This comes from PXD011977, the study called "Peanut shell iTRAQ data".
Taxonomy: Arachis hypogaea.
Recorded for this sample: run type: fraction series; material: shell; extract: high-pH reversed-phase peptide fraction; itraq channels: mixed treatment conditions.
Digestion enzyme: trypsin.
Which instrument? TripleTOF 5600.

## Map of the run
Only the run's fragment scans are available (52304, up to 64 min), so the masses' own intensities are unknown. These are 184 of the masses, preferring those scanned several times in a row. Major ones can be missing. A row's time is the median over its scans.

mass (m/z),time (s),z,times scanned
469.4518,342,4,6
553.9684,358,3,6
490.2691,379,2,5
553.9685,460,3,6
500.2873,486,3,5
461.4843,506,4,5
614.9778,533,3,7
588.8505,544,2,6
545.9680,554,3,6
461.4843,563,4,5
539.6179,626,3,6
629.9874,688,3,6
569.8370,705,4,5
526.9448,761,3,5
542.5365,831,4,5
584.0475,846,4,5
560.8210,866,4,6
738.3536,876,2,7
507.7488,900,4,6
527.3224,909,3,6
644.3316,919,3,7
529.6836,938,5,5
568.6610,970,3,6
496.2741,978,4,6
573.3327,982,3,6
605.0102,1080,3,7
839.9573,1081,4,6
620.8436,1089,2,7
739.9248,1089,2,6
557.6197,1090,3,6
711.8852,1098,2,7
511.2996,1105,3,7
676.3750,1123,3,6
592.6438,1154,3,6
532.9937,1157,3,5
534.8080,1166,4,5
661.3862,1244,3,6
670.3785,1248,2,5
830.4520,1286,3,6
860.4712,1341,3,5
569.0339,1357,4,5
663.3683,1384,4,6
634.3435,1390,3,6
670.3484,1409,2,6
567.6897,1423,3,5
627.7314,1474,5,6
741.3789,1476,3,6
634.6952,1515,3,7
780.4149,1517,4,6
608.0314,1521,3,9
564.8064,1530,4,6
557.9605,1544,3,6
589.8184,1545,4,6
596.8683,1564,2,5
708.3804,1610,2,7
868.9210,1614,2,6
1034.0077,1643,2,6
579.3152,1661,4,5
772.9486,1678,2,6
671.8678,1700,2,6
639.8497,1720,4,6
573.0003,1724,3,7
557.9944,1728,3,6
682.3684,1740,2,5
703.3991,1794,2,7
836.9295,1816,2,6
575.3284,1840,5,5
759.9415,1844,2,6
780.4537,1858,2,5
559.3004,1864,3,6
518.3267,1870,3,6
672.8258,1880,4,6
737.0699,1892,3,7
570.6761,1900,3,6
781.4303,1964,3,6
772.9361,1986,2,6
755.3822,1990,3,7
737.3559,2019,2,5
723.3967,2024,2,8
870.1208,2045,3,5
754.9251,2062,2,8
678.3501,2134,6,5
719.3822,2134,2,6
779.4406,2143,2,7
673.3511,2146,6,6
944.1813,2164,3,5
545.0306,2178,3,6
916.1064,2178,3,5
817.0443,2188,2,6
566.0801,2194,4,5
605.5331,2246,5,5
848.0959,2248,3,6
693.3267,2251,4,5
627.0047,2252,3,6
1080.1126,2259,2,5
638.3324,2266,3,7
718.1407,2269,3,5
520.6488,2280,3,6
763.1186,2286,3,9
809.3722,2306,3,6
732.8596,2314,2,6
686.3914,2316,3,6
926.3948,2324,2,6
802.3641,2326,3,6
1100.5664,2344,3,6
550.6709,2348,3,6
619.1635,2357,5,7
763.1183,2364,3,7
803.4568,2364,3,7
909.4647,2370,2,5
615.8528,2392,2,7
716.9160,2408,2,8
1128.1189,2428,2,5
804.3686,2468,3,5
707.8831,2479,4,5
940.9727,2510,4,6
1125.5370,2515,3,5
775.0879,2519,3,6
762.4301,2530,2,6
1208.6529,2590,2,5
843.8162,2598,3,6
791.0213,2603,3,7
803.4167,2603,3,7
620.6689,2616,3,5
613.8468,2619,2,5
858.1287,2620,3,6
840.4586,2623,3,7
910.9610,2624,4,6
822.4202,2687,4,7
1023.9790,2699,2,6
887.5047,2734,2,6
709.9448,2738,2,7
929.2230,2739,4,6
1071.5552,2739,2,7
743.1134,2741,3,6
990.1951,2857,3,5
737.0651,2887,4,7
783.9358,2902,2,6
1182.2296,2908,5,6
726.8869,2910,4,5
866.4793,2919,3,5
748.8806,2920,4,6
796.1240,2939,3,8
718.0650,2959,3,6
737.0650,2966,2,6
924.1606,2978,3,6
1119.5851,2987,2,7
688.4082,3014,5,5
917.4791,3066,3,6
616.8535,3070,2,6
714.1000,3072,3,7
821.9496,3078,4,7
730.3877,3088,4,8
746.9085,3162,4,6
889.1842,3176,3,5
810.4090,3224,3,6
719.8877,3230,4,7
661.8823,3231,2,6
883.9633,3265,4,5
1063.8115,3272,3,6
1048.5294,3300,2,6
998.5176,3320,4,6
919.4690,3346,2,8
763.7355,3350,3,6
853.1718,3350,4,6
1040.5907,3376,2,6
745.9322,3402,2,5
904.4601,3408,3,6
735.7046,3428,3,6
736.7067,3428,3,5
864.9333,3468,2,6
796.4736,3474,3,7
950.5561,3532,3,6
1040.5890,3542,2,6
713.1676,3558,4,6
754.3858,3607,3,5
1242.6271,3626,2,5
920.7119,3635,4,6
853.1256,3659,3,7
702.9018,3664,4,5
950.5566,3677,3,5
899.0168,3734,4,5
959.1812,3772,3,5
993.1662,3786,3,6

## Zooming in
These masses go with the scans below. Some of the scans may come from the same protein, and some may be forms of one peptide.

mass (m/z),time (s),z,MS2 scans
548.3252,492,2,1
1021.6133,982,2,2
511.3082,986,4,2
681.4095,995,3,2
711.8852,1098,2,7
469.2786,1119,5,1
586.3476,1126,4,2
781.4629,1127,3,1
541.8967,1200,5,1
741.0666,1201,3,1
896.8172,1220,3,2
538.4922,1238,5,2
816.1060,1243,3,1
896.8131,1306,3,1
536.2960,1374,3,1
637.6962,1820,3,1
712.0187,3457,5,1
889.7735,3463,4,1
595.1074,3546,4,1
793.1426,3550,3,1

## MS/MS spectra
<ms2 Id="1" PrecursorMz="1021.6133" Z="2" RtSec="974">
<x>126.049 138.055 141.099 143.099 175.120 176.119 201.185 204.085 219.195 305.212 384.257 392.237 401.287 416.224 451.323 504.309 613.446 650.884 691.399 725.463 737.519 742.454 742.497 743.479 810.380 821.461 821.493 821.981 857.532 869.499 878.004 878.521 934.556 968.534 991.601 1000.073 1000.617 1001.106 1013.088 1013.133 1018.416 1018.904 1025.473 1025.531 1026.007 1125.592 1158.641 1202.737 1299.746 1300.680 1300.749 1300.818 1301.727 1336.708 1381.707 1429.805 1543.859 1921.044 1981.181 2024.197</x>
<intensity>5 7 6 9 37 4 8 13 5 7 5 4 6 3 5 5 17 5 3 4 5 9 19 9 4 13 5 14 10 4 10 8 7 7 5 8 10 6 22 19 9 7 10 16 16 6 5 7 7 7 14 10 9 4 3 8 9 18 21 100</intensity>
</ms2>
What each peak is: 175.120 -> y1+, 401.287 -> y3+, 613.446 -> y5+, 742.497 -> y6+, 737.519 -> b1+, 1300.749 -> b5+, 650.884 -> b5++, 1429.805 -> b6+, 821.461 -> b8++, 878.004 -> b9++, 934.556 -> b10++, 384.257 -> y3-NH3+, 725.463 -> y6-NH3+, 968.534 -> y8-H2O+, 869.499 -> b9-NH3++, 1013.088 -> prec-NH3++, 305.212 -> whole tag
Best match: (+304.21)-K(+304.21)YREDELVILR, probability 98%

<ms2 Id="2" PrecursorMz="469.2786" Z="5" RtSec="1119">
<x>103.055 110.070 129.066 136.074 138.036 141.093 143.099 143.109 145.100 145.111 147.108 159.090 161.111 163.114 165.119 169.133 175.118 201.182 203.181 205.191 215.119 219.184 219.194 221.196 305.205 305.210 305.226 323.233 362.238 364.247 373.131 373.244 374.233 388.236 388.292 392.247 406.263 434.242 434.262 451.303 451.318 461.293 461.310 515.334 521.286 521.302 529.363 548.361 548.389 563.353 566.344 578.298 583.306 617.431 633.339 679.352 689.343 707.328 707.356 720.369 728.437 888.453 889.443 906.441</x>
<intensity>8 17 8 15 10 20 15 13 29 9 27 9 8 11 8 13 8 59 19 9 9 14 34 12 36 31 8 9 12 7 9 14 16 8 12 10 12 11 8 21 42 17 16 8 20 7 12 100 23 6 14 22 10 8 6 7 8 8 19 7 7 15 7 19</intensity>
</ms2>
What each peak is: 451.318 -> y1+, 548.361 -> y2+, 406.263 -> b1+, 521.286 -> b2+, 578.298 -> b3+, 707.356 -> b4+, 906.441 -> b6+, 689.343 -> b4-H2O+, 888.453 -> b6-H2O+, 679.352 -> a4+, 617.431 -> internal-ALK(+304.21), 305.210 -> whole tag
Best match: (+304.21)-TDGEQALK(+304.21)FPVPK(+304.21), probability 99%

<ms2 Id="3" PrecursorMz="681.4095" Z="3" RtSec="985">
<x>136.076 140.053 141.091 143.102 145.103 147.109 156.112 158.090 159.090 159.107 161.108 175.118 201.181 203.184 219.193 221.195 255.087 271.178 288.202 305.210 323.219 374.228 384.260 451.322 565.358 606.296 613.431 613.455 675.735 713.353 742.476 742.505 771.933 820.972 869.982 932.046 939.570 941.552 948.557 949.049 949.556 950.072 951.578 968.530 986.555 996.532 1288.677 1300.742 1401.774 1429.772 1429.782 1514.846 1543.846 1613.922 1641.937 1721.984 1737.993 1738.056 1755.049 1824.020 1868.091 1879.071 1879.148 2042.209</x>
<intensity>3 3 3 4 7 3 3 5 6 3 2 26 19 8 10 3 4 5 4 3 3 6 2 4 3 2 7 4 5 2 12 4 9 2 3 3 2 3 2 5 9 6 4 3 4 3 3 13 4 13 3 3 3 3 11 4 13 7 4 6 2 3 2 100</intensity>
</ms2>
The same neutral mass as scan 1, at another charge and at about the same time. The peaks in common include scan 1's b5+, b6+, y1+ and y5+.
What each peak is: 175.118 -> y1+, 288.202 -> y2+, 613.431 -> y5+, 742.476 -> y6+, 986.555 -> y8+, 1300.742 -> b5+, 1429.782 -> b6+, 771.933 -> b7++, 1641.937 -> b8+, 1755.049 -> b9+, 1868.091 -> b10+, 158.090 -> y1-NH3+, 271.178 -> y2-NH3+, 384.260 -> y3-NH3+, 968.530 -> y8-H2O+, 1288.677 -> y10-NH3+, 1737.993 -> b9-NH3+, 675.735 -> prec-NH3+++, 2042.209 -> prec+, 136.076 -> immonium Y, 305.210 -> whole tag
Best match: (+304.21)-K(+304.21)YREDELVILR, probability 99%

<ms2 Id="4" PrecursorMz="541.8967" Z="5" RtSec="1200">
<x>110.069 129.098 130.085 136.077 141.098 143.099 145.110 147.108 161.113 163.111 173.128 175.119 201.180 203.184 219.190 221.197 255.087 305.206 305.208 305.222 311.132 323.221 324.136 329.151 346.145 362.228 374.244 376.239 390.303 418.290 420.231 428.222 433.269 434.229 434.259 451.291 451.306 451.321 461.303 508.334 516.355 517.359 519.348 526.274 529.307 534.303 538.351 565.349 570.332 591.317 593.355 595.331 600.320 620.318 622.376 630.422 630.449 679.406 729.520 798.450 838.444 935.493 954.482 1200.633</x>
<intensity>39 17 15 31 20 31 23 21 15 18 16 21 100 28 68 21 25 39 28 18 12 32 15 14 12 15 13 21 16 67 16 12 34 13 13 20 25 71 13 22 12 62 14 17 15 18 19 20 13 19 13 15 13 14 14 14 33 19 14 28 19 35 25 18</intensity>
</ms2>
What each peak is: 451.321 -> y1+, 679.406 -> y3+, 433.269 -> b1+, 570.332 -> b2+, 798.450 -> b4+, 600.320 -> b9++, 595.331 -> y8-H2O++, 434.229 -> b5-H2O++, 954.482 -> b6-H2O+, 534.303 -> b7-H2O++, 591.317 -> b9-H2O++, 110.069 -> immonium H
Best match: (+304.21)-QHVESSLGGVTVEQAISNNK(+304.21), probability 90%

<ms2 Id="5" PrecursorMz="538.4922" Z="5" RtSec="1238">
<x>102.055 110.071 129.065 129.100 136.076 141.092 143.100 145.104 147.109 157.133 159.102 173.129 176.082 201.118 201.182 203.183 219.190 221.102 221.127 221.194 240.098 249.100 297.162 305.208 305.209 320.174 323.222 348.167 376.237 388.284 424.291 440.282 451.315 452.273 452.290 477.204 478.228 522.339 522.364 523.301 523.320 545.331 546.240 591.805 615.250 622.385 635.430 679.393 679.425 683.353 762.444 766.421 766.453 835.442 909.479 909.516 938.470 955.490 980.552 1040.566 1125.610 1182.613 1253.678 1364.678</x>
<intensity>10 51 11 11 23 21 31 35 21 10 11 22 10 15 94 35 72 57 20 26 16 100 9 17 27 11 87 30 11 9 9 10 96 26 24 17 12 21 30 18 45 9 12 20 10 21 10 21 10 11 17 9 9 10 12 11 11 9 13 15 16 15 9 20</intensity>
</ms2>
What each peak is: 451.315 -> y1+, 679.393 -> y3+, 766.421 -> y4+, 955.490 -> b6+, 1182.613 -> b9+, 591.805 -> b9++, 938.470 -> b6-NH3+, 683.353 -> b11-NH3++, 102.055 -> immonium E, 110.071 -> immonium H, 305.209 -> whole tag
Best match: (+304.21)-Q(-17.03)HVESSLGGVTVEQAISNNK(+304.21), probability 30%; or another sequence or form, probability 70%

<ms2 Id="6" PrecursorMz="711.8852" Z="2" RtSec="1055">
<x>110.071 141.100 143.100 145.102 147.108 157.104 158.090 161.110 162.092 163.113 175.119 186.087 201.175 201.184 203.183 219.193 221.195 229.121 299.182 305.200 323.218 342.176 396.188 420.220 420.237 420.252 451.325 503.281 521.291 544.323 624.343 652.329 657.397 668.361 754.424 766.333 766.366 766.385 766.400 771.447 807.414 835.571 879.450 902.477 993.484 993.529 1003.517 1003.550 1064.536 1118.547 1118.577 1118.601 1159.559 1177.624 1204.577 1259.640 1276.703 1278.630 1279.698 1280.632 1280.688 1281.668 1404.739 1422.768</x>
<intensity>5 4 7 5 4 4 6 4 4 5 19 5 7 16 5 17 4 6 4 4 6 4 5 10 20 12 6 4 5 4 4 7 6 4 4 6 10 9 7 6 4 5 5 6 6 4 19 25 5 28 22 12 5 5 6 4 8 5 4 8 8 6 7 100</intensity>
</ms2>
What each peak is: 175.119 -> y1+, 544.323 -> y5+, 657.397 -> y6+, 771.447 -> y7+, 902.477 -> y8+, 1003.550 -> y9+, 420.237 -> b1+, 521.291 -> b2+, 652.329 -> b3+, 766.366 -> b4+, 879.450 -> b5+, 993.484 -> b6+, 1064.536 -> b7+, 1177.624 -> b8+, 158.090 -> y1-NH3+, 754.424 -> y7-NH3+, 503.281 -> b2-H2O+, 624.343 -> a3+, 1422.768 -> prec+, 342.176 -> internal-NIN
Best match: (+304.21)-DTMNINALAR, probability 99%

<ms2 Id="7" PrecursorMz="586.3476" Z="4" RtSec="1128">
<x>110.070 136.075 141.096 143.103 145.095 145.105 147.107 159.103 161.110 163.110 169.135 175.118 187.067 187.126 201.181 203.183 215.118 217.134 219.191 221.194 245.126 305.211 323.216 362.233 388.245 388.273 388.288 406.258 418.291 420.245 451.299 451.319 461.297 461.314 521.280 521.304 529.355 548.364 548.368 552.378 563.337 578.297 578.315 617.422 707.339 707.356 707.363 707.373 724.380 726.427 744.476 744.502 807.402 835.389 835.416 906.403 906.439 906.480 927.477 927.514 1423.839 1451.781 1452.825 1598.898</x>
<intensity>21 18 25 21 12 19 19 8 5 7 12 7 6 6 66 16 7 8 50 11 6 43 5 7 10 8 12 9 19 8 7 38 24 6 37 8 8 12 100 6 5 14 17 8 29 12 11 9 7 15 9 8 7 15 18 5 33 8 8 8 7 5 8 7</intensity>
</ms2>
Same neutral mass as scan 2, in a different charge state and at about the same time. Shared peaks include that scan's b1+, b2+, b4+, b6+, y1+ and y2+.
What each peak is: 451.319 -> y1+, 548.368 -> y2+, 744.502 -> y4+, 406.258 -> b1+, 521.280 -> b2+, 578.315 -> b3+, 707.356 -> b4+, 835.416 -> b5+, 906.439 -> b6+, 726.427 -> b8++, 1598.898 -> b9+, 305.211 -> whole tag
Best match: (+304.21)-TDGEQALK(+304.21)FPVPK(+304.21), probability 99%

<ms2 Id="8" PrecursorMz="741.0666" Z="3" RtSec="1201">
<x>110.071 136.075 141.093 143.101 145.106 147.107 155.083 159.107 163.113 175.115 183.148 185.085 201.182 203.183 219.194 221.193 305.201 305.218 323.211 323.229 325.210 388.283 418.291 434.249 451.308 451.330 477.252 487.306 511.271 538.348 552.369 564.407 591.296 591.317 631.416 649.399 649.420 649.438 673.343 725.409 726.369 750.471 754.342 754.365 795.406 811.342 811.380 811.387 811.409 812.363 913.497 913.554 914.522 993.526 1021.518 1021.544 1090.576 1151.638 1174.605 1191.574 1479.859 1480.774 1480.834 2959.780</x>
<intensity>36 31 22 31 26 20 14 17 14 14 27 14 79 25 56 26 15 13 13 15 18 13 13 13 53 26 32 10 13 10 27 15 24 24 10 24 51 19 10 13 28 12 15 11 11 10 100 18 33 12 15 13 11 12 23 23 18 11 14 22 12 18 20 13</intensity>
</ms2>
What each peak is: 552.369 -> y2+, 649.420 -> y3+, 325.210 -> y3++, 750.471 -> y4+, 477.252 -> b2+, 591.296 -> b3+, 754.365 -> b4+, 811.387 -> b5+, 1021.518 -> b7+, 631.416 -> y3-H2O+, 725.409 -> y11-H2O++, 1191.574 -> b9-H2O+, 726.369 -> a4+, 993.526 -> a7+, 136.075 -> immonium Y
Best match: (+304.21)-GDNYGPISTVYTPTK(+304.21), probability 99%

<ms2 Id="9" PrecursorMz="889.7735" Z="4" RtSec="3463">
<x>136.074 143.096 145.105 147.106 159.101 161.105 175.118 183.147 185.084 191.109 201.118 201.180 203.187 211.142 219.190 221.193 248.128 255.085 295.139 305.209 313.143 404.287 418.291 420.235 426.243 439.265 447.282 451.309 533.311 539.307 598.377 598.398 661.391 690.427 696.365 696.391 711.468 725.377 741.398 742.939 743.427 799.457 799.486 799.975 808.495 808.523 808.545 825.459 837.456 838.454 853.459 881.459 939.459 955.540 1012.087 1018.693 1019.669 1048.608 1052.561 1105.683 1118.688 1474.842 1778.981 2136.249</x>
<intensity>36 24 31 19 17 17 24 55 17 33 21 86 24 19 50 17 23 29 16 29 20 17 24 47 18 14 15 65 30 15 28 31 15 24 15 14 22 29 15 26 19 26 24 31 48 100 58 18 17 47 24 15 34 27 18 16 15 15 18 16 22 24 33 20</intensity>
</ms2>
What each peak is: 598.377 -> y2+, 711.468 -> y3+, 808.523 -> y4+, 1105.683 -> y7+, 420.235 -> b1+, 696.391 -> b3+, 939.459 -> b6+, 1052.561 -> b7+, 742.939 -> b8++, 799.486 -> b9++, 955.540 -> b12++, 1012.087 -> b13++, 2136.249 -> b14+, 1778.981 -> b11-NH3+, 136.074 -> immonium Y
Best match: (+304.21)-DLYEGGIK(+304.21)LPTNILSDLSPIPLFK(+304.21), probability 99%

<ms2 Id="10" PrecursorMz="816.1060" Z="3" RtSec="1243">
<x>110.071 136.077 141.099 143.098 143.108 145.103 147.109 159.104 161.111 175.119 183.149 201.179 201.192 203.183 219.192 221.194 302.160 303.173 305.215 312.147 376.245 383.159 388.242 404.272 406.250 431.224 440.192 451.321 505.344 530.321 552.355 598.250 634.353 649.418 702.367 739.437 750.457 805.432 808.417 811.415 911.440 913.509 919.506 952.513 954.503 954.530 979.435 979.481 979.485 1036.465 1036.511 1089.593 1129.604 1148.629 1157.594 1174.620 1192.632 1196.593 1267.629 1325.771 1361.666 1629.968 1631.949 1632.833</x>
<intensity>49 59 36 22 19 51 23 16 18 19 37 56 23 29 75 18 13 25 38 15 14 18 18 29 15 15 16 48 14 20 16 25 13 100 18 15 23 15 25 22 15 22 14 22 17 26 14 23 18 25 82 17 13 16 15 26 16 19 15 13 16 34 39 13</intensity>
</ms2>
Relative to scan 8, the neutral mass is about 225.12 Da heavier. Shared peaks include that scan's y3+ and y4+. Moved by the same mass: that scan's b2+ to 702.367 (b4+ here), b4+ to 979.481 (b6+ here), b5+ to 1036.511 (b7+ here).
What each peak is: 451.321 -> y1+, 552.355 -> y2+, 649.418 -> y3+, 750.457 -> y4+, 530.321 -> b2+, 702.367 -> b4+, 979.481 -> b6+, 1036.511 -> b7+, 431.224 -> internal-YGPI, 136.077 -> immonium Y
Best match: (+304.21)-PQGDNYGPISTVYTPTK(+304.21), probability 99%

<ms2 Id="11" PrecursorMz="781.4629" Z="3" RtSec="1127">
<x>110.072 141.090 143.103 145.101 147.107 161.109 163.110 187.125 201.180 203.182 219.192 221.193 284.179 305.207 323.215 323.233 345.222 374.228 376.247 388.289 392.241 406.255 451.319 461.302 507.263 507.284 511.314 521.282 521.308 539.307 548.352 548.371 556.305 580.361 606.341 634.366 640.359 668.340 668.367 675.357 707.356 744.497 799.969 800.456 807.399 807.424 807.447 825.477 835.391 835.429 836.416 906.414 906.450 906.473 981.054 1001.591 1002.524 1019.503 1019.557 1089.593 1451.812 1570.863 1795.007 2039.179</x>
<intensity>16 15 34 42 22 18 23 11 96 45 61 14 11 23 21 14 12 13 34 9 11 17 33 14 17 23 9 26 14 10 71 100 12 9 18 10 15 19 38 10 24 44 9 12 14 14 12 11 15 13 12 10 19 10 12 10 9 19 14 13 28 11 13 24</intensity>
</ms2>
Same neutral mass as scan 7, in a different charge state and at about the same time. The peaks in common include that scan's b1+, b2+, b4+, b6+, y1+, y2+ and y4+.
What each peak is: 451.319 -> y1+, 548.371 -> y2+, 744.497 -> y4+, 406.255 -> b1+, 521.282 -> b2+, 707.356 -> b4+, 906.450 -> b6+, 1451.812 -> b8+, 799.969 -> b9++, 1795.007 -> b11+, 1002.524 -> b7-NH3+
Best match: (+304.21)-TDGEQALK(+304.21)FPVPK(+304.21), probability 99%

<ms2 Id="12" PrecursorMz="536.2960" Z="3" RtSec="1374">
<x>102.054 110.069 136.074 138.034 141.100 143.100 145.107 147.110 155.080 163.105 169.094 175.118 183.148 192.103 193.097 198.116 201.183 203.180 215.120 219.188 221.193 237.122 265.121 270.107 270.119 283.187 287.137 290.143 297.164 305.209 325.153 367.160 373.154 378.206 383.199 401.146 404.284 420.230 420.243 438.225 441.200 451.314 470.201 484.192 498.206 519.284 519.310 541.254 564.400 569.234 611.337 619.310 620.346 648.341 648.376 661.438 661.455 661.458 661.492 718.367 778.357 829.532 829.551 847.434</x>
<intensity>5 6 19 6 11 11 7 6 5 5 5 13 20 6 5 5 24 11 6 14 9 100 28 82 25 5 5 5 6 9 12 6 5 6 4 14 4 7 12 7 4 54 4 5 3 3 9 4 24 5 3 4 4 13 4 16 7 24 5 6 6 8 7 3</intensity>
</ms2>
What each peak is: 451.314 -> y1+, 564.400 -> y2+, 661.455 -> y3+, 829.551 -> y5+, 265.121 -> b2+, 378.206 -> b3+, 778.357 -> b7+, 237.122 -> a2+, 498.206 -> internal-PGDMP, 136.074 -> immonium Y
Best match: TYLPGDMPAPLK(+304.21), probability 99%

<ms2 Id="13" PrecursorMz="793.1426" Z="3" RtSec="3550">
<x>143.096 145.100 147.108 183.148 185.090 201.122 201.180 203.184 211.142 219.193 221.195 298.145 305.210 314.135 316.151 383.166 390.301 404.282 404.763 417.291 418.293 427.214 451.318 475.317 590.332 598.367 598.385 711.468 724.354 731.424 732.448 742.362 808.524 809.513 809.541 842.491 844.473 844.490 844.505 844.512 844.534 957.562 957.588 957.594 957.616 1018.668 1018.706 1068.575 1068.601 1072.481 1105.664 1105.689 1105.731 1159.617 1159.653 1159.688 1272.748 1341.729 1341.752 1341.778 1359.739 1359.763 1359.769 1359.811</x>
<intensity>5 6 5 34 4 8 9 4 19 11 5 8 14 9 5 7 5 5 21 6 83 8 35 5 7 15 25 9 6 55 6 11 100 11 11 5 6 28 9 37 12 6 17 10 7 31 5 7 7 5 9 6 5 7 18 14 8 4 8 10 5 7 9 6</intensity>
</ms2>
Relative to scan 9, the neutral mass is about 1178.66 Da lighter. The peaks in common include that scan's y2+, y3+, y4+ and y7+. Shifted by that mass: that scan's b14+ to 957.594 (b6+ here).
What each peak is: 451.318 -> y1+, 598.385 -> y2+, 711.468 -> y3+, 808.524 -> y4+, 404.763 -> y4++, 1018.668 -> y6+, 1105.689 -> y7+, 418.293 -> b1+, 731.424 -> b4+, 844.505 -> b5+, 957.594 -> b6+, 1159.653 -> b8+, 1272.748 -> b9+, 1359.769 -> b10+, 1341.752 -> b10-H2O+, 390.301 -> a1+, 183.148 -> internal-PI-CO, 185.090 -> internal-SP, 201.122 -> internal-LS, 211.142 -> internal-PI, 314.135 -> internal-PTN(+0.98), 316.151 -> internal-LSD
Best match: (+304.21)-LPTN(+0.98)ILSDLSPIPLFK(+304.21), probability 98%

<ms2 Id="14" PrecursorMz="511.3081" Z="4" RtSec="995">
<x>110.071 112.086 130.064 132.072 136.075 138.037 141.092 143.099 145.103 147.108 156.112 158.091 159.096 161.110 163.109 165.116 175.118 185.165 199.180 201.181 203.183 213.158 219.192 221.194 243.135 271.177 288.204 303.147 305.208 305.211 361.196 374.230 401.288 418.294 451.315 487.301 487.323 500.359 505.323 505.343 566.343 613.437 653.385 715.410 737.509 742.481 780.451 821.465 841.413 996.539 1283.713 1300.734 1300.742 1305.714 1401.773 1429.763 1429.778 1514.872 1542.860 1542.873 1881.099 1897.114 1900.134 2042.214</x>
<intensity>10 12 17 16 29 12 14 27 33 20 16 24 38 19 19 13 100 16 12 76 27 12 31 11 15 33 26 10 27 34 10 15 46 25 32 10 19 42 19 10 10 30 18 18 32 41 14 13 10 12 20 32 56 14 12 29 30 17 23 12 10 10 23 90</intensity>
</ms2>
Same neutral mass as scan 3, in a different charge state and at about the same time. The peaks in common include scan 3's b5+, b6+, y1+, y2+, y5+ and y6+.
What each peak is: 175.118 -> y1+, 288.204 -> y2+, 401.288 -> y3+, 500.359 -> y4+, 613.437 -> y5+, 742.481 -> y6+, 1305.714 -> y10+, 737.509 -> b1+, 1300.742 -> b5+, 1429.778 -> b6+, 715.410 -> b6++, 1542.873 -> b7+, 821.465 -> b8++, 158.091 -> y1-NH3+, 271.177 -> y2-NH3+, 1283.713 -> b5-NH3+, 1514.872 -> a7+, 2042.214 -> prec+, 112.086 -> immonium R-NH3, 136.075 -> immonium Y, 305.211 -> whole tag
Best match: (+304.21)-K(+304.21)YREDELVILR, probability 99%

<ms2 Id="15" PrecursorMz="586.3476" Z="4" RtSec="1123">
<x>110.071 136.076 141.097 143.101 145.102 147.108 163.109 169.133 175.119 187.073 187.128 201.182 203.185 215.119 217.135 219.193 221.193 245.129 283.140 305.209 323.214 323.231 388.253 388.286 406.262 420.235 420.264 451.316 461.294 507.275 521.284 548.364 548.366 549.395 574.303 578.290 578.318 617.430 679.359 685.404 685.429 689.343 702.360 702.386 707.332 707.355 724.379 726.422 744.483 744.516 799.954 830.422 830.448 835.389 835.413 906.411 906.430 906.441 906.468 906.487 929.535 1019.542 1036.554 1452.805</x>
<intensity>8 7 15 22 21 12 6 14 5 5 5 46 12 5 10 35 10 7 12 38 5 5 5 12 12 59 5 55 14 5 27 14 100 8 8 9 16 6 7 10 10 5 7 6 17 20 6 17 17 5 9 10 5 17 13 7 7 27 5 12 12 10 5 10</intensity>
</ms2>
The same precursor as scan 7 and at about the same time. Shared peaks include scan 7's b2+, b3+, b4+, b5+, b6+, b8++, y1+ and y2+.
What each peak is: 451.316 -> y1+, 548.366 -> y2+, 744.483 -> y4+, 406.262 -> b1+, 521.284 -> b2+, 578.318 -> b3+, 707.355 -> b4+, 835.413 -> b5+, 906.441 -> b6+, 1019.542 -> b7+, 726.422 -> b8++, 799.954 -> b9++, 689.343 -> b4-H2O+, 679.359 -> a4+, 617.430 -> internal-ALK(+304.21)
Best match: (+304.21)-TDGEQALK(+304.21)FPVPK(+304.21), probability 99%

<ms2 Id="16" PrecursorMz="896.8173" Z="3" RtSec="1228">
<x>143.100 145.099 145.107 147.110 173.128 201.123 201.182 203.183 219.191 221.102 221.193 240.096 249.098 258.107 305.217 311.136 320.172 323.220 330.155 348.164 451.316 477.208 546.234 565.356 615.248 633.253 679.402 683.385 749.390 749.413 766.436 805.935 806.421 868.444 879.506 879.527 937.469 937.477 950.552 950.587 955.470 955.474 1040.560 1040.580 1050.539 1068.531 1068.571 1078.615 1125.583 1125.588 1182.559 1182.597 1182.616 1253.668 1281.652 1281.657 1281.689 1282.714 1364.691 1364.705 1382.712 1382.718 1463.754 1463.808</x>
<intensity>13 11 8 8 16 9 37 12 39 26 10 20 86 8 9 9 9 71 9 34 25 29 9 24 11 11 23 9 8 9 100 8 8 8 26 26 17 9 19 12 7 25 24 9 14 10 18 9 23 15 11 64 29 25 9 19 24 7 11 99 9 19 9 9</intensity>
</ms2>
What each peak is: 451.316 -> y1+, 565.356 -> y2+, 679.402 -> y3+, 766.436 -> y4+, 879.527 -> y5+, 950.552 -> y6+, 1078.615 -> y7+, 868.444 -> b5+, 955.474 -> b6+, 1068.571 -> b7+, 1125.583 -> b8+, 1182.597 -> b9+, 1281.689 -> b10+, 1382.718 -> b11+, 749.413 -> y4-NH3+, 937.469 -> b6-H2O+, 1050.539 -> b7-H2O+, 1364.705 -> b11-H2O+, 1463.754 -> b12-H2O+, 1040.560 -> a7+, 1253.668 -> a10+, 173.128 -> internal-SL-CO, 201.123 -> internal-SL, 240.096 -> internal-EQ-H2O, 258.107 -> internal-EQ
Best match: (+304.21)-Q(-17.03)HVESSLGGVTVEQAISNNK(+304.21), probability 70%; or another sequence or form, probability 30%

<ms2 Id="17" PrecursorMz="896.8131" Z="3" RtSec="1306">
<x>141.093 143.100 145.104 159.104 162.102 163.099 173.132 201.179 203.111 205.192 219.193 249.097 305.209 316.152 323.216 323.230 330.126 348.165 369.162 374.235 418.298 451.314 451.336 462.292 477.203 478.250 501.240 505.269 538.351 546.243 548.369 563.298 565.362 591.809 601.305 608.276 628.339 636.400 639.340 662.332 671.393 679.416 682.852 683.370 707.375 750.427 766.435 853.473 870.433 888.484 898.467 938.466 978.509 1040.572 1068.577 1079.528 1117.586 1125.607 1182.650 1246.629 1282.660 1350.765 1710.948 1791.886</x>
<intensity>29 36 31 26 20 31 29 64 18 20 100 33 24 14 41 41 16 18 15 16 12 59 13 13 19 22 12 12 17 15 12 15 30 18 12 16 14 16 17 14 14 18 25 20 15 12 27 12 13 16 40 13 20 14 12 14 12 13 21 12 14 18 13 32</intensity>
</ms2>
What each peak is: 451.314 -> y1+, 565.362 -> y2+, 679.416 -> y3+, 766.435 -> y4+, 478.250 -> b6++, 1068.577 -> b7+, 563.298 -> b8++, 591.809 -> b9++, 938.466 -> b6-NH3+, 682.852 -> b11-H2O++, 1791.886 -> b15-H2O+, 1040.572 -> a7+
Best match: (+304.21)-Q(-17.03)HVESSLGGVTVEQAISNNK(+304.21), probability 35%; or another sequence or form, probability 65%

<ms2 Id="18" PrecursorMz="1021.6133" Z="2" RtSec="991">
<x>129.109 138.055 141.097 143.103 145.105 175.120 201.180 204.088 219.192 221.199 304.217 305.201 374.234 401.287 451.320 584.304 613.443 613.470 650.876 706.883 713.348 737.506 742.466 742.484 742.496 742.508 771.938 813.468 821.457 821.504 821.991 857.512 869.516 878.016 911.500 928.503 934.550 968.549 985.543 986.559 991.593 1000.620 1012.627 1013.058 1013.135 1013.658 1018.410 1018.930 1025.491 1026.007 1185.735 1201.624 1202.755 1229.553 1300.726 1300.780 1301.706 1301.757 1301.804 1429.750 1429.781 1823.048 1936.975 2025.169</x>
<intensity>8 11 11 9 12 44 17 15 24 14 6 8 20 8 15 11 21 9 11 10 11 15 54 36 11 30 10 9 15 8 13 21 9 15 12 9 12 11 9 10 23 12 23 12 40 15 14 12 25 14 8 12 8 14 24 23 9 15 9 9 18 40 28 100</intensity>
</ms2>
The same precursor as scan 1 and at about the same time. Recurring here: scan 1's b5++, b6+, b9++, b10++, y1+, y3+, y5+ and y6+.
What each peak is: 175.120 -> y1+, 401.287 -> y3+, 613.443 -> y5+, 742.484 -> y6+, 857.512 -> y7+, 986.559 -> y8+, 737.506 -> b1+, 1185.735 -> b4+, 1300.726 -> b5+, 650.876 -> b5++, 1429.781 -> b6+, 771.938 -> b7++, 878.016 -> b9++, 934.550 -> b10++, 968.549 -> y8-H2O+, 706.883 -> b6-NH3++, 869.516 -> b9-NH3++, 1012.627 -> prec-H2O++, 1013.135 -> prec-H2O++ isotope
Best match: (+304.21)-K(+304.21)YREDELVILR, probability 99%

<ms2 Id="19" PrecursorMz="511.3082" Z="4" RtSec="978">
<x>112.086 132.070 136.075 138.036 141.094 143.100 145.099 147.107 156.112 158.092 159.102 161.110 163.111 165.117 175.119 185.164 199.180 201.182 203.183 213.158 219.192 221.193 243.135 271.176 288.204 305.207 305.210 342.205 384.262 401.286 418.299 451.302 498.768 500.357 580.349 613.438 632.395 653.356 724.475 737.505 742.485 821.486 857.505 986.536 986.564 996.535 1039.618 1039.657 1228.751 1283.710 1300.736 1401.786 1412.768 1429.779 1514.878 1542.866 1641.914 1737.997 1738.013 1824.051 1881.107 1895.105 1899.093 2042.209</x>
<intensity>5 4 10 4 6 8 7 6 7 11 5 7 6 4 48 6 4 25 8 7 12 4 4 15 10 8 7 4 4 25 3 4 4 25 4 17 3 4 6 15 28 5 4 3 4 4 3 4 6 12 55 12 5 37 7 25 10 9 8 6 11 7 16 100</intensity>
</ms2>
Same precursor as scan 14 and at about the same time. Shared peaks include scan 14's b6+, b7+, y1+, y2+, y3+, y4+, y5+ and y6+.
What each peak is: 175.119 -> y1+, 288.204 -> y2+, 401.286 -> y3+, 500.357 -> y4+, 613.438 -> y5+, 742.485 -> y6+, 857.505 -> y7+, 986.564 -> y8+, 653.356 -> y10++, 737.505 -> b1+, 1300.736 -> b5+, 1429.779 -> b6+, 1542.866 -> b7+, 1641.914 -> b8+, 821.486 -> b8++, 158.092 -> y1-NH3+, 271.176 -> y2-NH3+, 384.262 -> y3-NH3+, 724.475 -> y6-H2O+, 1039.657 -> b3-NH3+, 1283.710 -> b5-NH3+, 1412.768 -> b6-NH3+, 1737.997 -> b9-NH3+, 1401.786 -> a6+, 1514.878 -> a7+, 2042.209 -> prec+, 185.164 -> internal-LV-CO, 213.158 -> internal-LV, 243.135 -> internal-EL, 112.086 -> immonium R-NH3, 136.075 -> immonium Y, 305.210 -> whole tag
Best match: (+304.21)-K(+304.21)YREDELVILR, probability 99%

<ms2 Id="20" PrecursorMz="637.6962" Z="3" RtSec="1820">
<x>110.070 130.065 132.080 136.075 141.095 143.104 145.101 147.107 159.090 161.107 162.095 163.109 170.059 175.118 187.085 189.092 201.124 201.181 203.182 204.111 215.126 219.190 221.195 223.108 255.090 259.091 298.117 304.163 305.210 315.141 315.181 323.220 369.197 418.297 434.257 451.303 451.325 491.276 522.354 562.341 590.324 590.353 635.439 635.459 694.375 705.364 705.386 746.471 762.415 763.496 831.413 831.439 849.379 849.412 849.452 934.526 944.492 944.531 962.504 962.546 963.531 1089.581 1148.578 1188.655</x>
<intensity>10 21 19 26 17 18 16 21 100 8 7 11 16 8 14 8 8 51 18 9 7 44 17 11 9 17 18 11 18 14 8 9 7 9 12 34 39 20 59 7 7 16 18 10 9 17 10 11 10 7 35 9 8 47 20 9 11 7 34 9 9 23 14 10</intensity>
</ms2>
What each peak is: 451.325 -> y1+, 522.354 -> y2+, 635.439 -> y3+, 763.496 -> y4+, 434.257 -> b1+, 491.276 -> b2+, 590.353 -> b3+, 705.364 -> b4+, 849.412 -> b6+, 962.504 -> b7+, 1148.578 -> b8+, 746.471 -> y4-NH3+, 831.413 -> b6-H2O+, 944.492 -> b7-H2O+, 562.341 -> a3+, 159.090 -> immonium W, 305.210 -> whole tag
Best match: (+304.21)-Q(+0.98)GVDGSIWQLAK(+304.21), probability 99%

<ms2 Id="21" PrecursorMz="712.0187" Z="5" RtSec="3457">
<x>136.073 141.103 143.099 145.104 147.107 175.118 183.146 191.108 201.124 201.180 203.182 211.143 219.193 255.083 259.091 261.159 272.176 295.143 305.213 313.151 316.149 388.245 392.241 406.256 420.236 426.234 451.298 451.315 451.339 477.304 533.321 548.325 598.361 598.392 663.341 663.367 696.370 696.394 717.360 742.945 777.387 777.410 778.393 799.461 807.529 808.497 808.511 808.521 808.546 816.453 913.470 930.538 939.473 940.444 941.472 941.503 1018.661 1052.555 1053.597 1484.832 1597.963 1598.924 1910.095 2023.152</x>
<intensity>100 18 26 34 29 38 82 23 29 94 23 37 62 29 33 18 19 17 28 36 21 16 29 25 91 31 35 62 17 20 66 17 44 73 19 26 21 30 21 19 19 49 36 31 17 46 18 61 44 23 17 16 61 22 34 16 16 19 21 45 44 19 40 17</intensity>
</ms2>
The same neutral mass as scan 9, in a different charge state and at about the same time. The peaks in common include scan 9's b1+, b3+, b6+, b7+, b8++ and y4+.
What each peak is: 451.315 -> y1+, 598.392 -> y2+, 808.521 -> y4+, 1018.661 -> y6+, 420.236 -> b1+, 533.321 -> b2+, 696.394 -> b3+, 939.473 -> b6+, 1052.555 -> b7+, 1484.832 -> b8+, 742.945 -> b8++, 1597.963 -> b9+, 799.461 -> b9++, 1910.095 -> b12+, 2023.152 -> b13+, 392.241 -> a1+, 313.151 -> internal-PTN, 316.149 -> internal-LSD, 426.234 -> internal-LPTN, 136.073 -> immonium Y, 305.213 -> whole tag
Best match: (+304.21)-DLYEGGIK(+304.21)LPTNILSDLSPIPLFK(+304.21), probability 99%

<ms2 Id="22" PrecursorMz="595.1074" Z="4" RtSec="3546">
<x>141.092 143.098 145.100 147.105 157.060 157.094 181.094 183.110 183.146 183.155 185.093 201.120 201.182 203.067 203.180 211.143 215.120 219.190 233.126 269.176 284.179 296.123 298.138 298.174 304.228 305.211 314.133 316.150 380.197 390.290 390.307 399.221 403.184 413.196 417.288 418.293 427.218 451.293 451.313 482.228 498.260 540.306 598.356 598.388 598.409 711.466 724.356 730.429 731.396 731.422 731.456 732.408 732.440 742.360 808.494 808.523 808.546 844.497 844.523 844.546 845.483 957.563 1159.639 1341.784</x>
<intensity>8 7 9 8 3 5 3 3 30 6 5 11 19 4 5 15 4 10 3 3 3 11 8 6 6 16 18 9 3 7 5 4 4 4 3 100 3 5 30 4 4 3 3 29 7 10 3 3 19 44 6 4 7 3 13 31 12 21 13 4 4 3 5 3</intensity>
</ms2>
The same neutral mass as scan 13, at another charge and at about the same time. The peaks in common include that scan's b1+, b4+, b5+, b8+, y1+, y2+, y3+ and y4+.
What each peak is: 451.313 -> y1+, 598.388 -> y2+, 711.466 -> y3+, 808.523 -> y4+, 418.293 -> b1+, 731.422 -> b4+, 844.497 -> b5+, 1159.639 -> b8+, 390.307 -> a1+, 157.094 -> internal-SP-CO, 183.110 -> internal-LS-H2O, 183.146 -> internal-PI-CO, 185.093 -> internal-SP, 201.120 -> internal-LS, 211.143 -> internal-PI, 296.123 -> internal-PTN(+0.98)-H2O, 298.138 -> internal-LSD-H2O, 298.174 -> internal-LSP, 314.133 -> internal-PTN(+0.98), 316.150 -> internal-LSD, 427.218 -> internal-PTN(+0.98)I, 305.211 -> whole tag
Best match: (+304.21)-LPTN(+0.98)ILSDLSPIPLFK(+304.21), probability 95%

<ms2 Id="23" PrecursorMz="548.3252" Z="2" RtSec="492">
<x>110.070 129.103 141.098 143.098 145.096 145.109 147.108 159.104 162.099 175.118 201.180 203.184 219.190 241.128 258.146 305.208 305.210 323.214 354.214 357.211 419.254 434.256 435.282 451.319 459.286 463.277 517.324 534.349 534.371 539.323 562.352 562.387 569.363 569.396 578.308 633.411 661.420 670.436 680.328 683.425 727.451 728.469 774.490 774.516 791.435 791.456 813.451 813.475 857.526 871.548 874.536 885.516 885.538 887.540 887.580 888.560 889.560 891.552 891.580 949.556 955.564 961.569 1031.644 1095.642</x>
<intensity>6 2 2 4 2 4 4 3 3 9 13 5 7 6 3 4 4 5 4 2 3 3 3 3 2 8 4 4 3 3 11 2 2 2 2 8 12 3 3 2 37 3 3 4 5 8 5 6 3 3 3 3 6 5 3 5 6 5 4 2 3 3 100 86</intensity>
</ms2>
What each peak is: 175.118 -> y1+, 463.277 -> b2+, 562.352 -> b3+, 661.420 -> b4+, 774.490 -> b5+, 435.282 -> a2+, 534.349 -> a3+, 539.323 -> prec-H2O++, 1095.642 -> prec+, 305.210 -> whole tag
Best match: (+304.21)-GTVVLM(+15.99)R, probability 90%

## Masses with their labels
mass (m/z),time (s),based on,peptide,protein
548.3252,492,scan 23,(+304.21)-GTVVLM(+15.99)R,Lipoxygenase (A0A445BMH6)
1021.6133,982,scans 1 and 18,(+304.21)-K(+304.21)YREDELVILR,a variant or close relative of Lipoxygenase (A0A445BMH6)
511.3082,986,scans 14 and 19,(+304.21)-K(+304.21)YREDELVILR,a variant or close relative of Lipoxygenase (A0A445BMH6)
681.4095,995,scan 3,(+304.21)-K(+304.21)YREDELVILR,a variant or close relative of Lipoxygenase (A0A445BMH6)
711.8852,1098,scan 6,(+304.21)-DTMNINALAR,Lipoxygenase (A0A445BMH6)
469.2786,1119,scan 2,(+304.21)-TDGEQALK(+304.21)FPVPK(+304.21),Lipoxygenase (A0A445BMH6)
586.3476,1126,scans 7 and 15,(+304.21)-TDGEQALK(+304.21)FPVPK(+304.21),Lipoxygenase (A0A445BMH6)
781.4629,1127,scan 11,(+304.21)-TDGEQALK(+304.21)FPVPK(+304.21),Lipoxygenase (A0A445BMH6)
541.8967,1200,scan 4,(+304.21)-QHVESSLGGVTVEQAISNNK(+304.21),Lipoxygenase (A0A445BMH6)
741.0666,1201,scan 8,(+304.21)-GDNYGPISTVYTPTK(+304.21),Lipoxygenase (A0A445BMH6)
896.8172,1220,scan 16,(+304.21)-Q(-17.03)HVESSLGGVTVEQAISNNK(+304.21) (uncertain),"Lipoxygenase (A0A445BMH6), if the peptide is right"
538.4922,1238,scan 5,(+304.21)-Q(-17.03)HVESSLGGVTVEQAISNNK(+304.21) (only a guess),"Lipoxygenase (A0A445BMH6), if the peptide is right"
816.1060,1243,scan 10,(+304.21)-PQGDNYGPISTVYTPTK(+304.21),Lipoxygenase (A0A445BMH6)
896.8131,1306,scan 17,(+304.21)-Q(-17.03)HVESSLGGVTVEQAISNNK(+304.21) (only a guess),"Lipoxygenase (A0A445BMH6), if the peptide is right"
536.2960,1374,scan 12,TYLPGDMPAPLK(+304.21),Lipoxygenase (A0A445BMH6)
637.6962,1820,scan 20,(+304.21)-Q(+0.98)GVDGSIWQLAK(+304.21),Lipoxygenase (A0A445BMH6)
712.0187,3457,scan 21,(+304.21)-DLYEGGIK(+304.21)LPTNILSDLSPIPLFK(+304.21),Lipoxygenase (A0A445BMH6)
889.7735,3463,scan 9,(+304.21)-DLYEGGIK(+304.21)LPTNILSDLSPIPLFK(+304.21),Lipoxygenase (A0A445BMH6)
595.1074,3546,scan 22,(+304.21)-LPTN(+0.98)ILSDLSPIPLFK(+304.21),Lipoxygenase (A0A445BMH6)
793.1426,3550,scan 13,(+304.21)-LPTN(+0.98)ILSDLSPIPLFK(+304.21),Lipoxygenase (A0A445BMH6)

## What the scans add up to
- Scans 1, 2, 3, 4, 6, 7, 8, 9, 10, 11, 12, 13, 14, 15, 18, 19, 20, 21, 22 and 23: 11 peptides of Lipoxygenase (Ahy_A09g045482, A0A445BMH6) or of its close relatives. Scans 5, 16 and 17 may belong here too.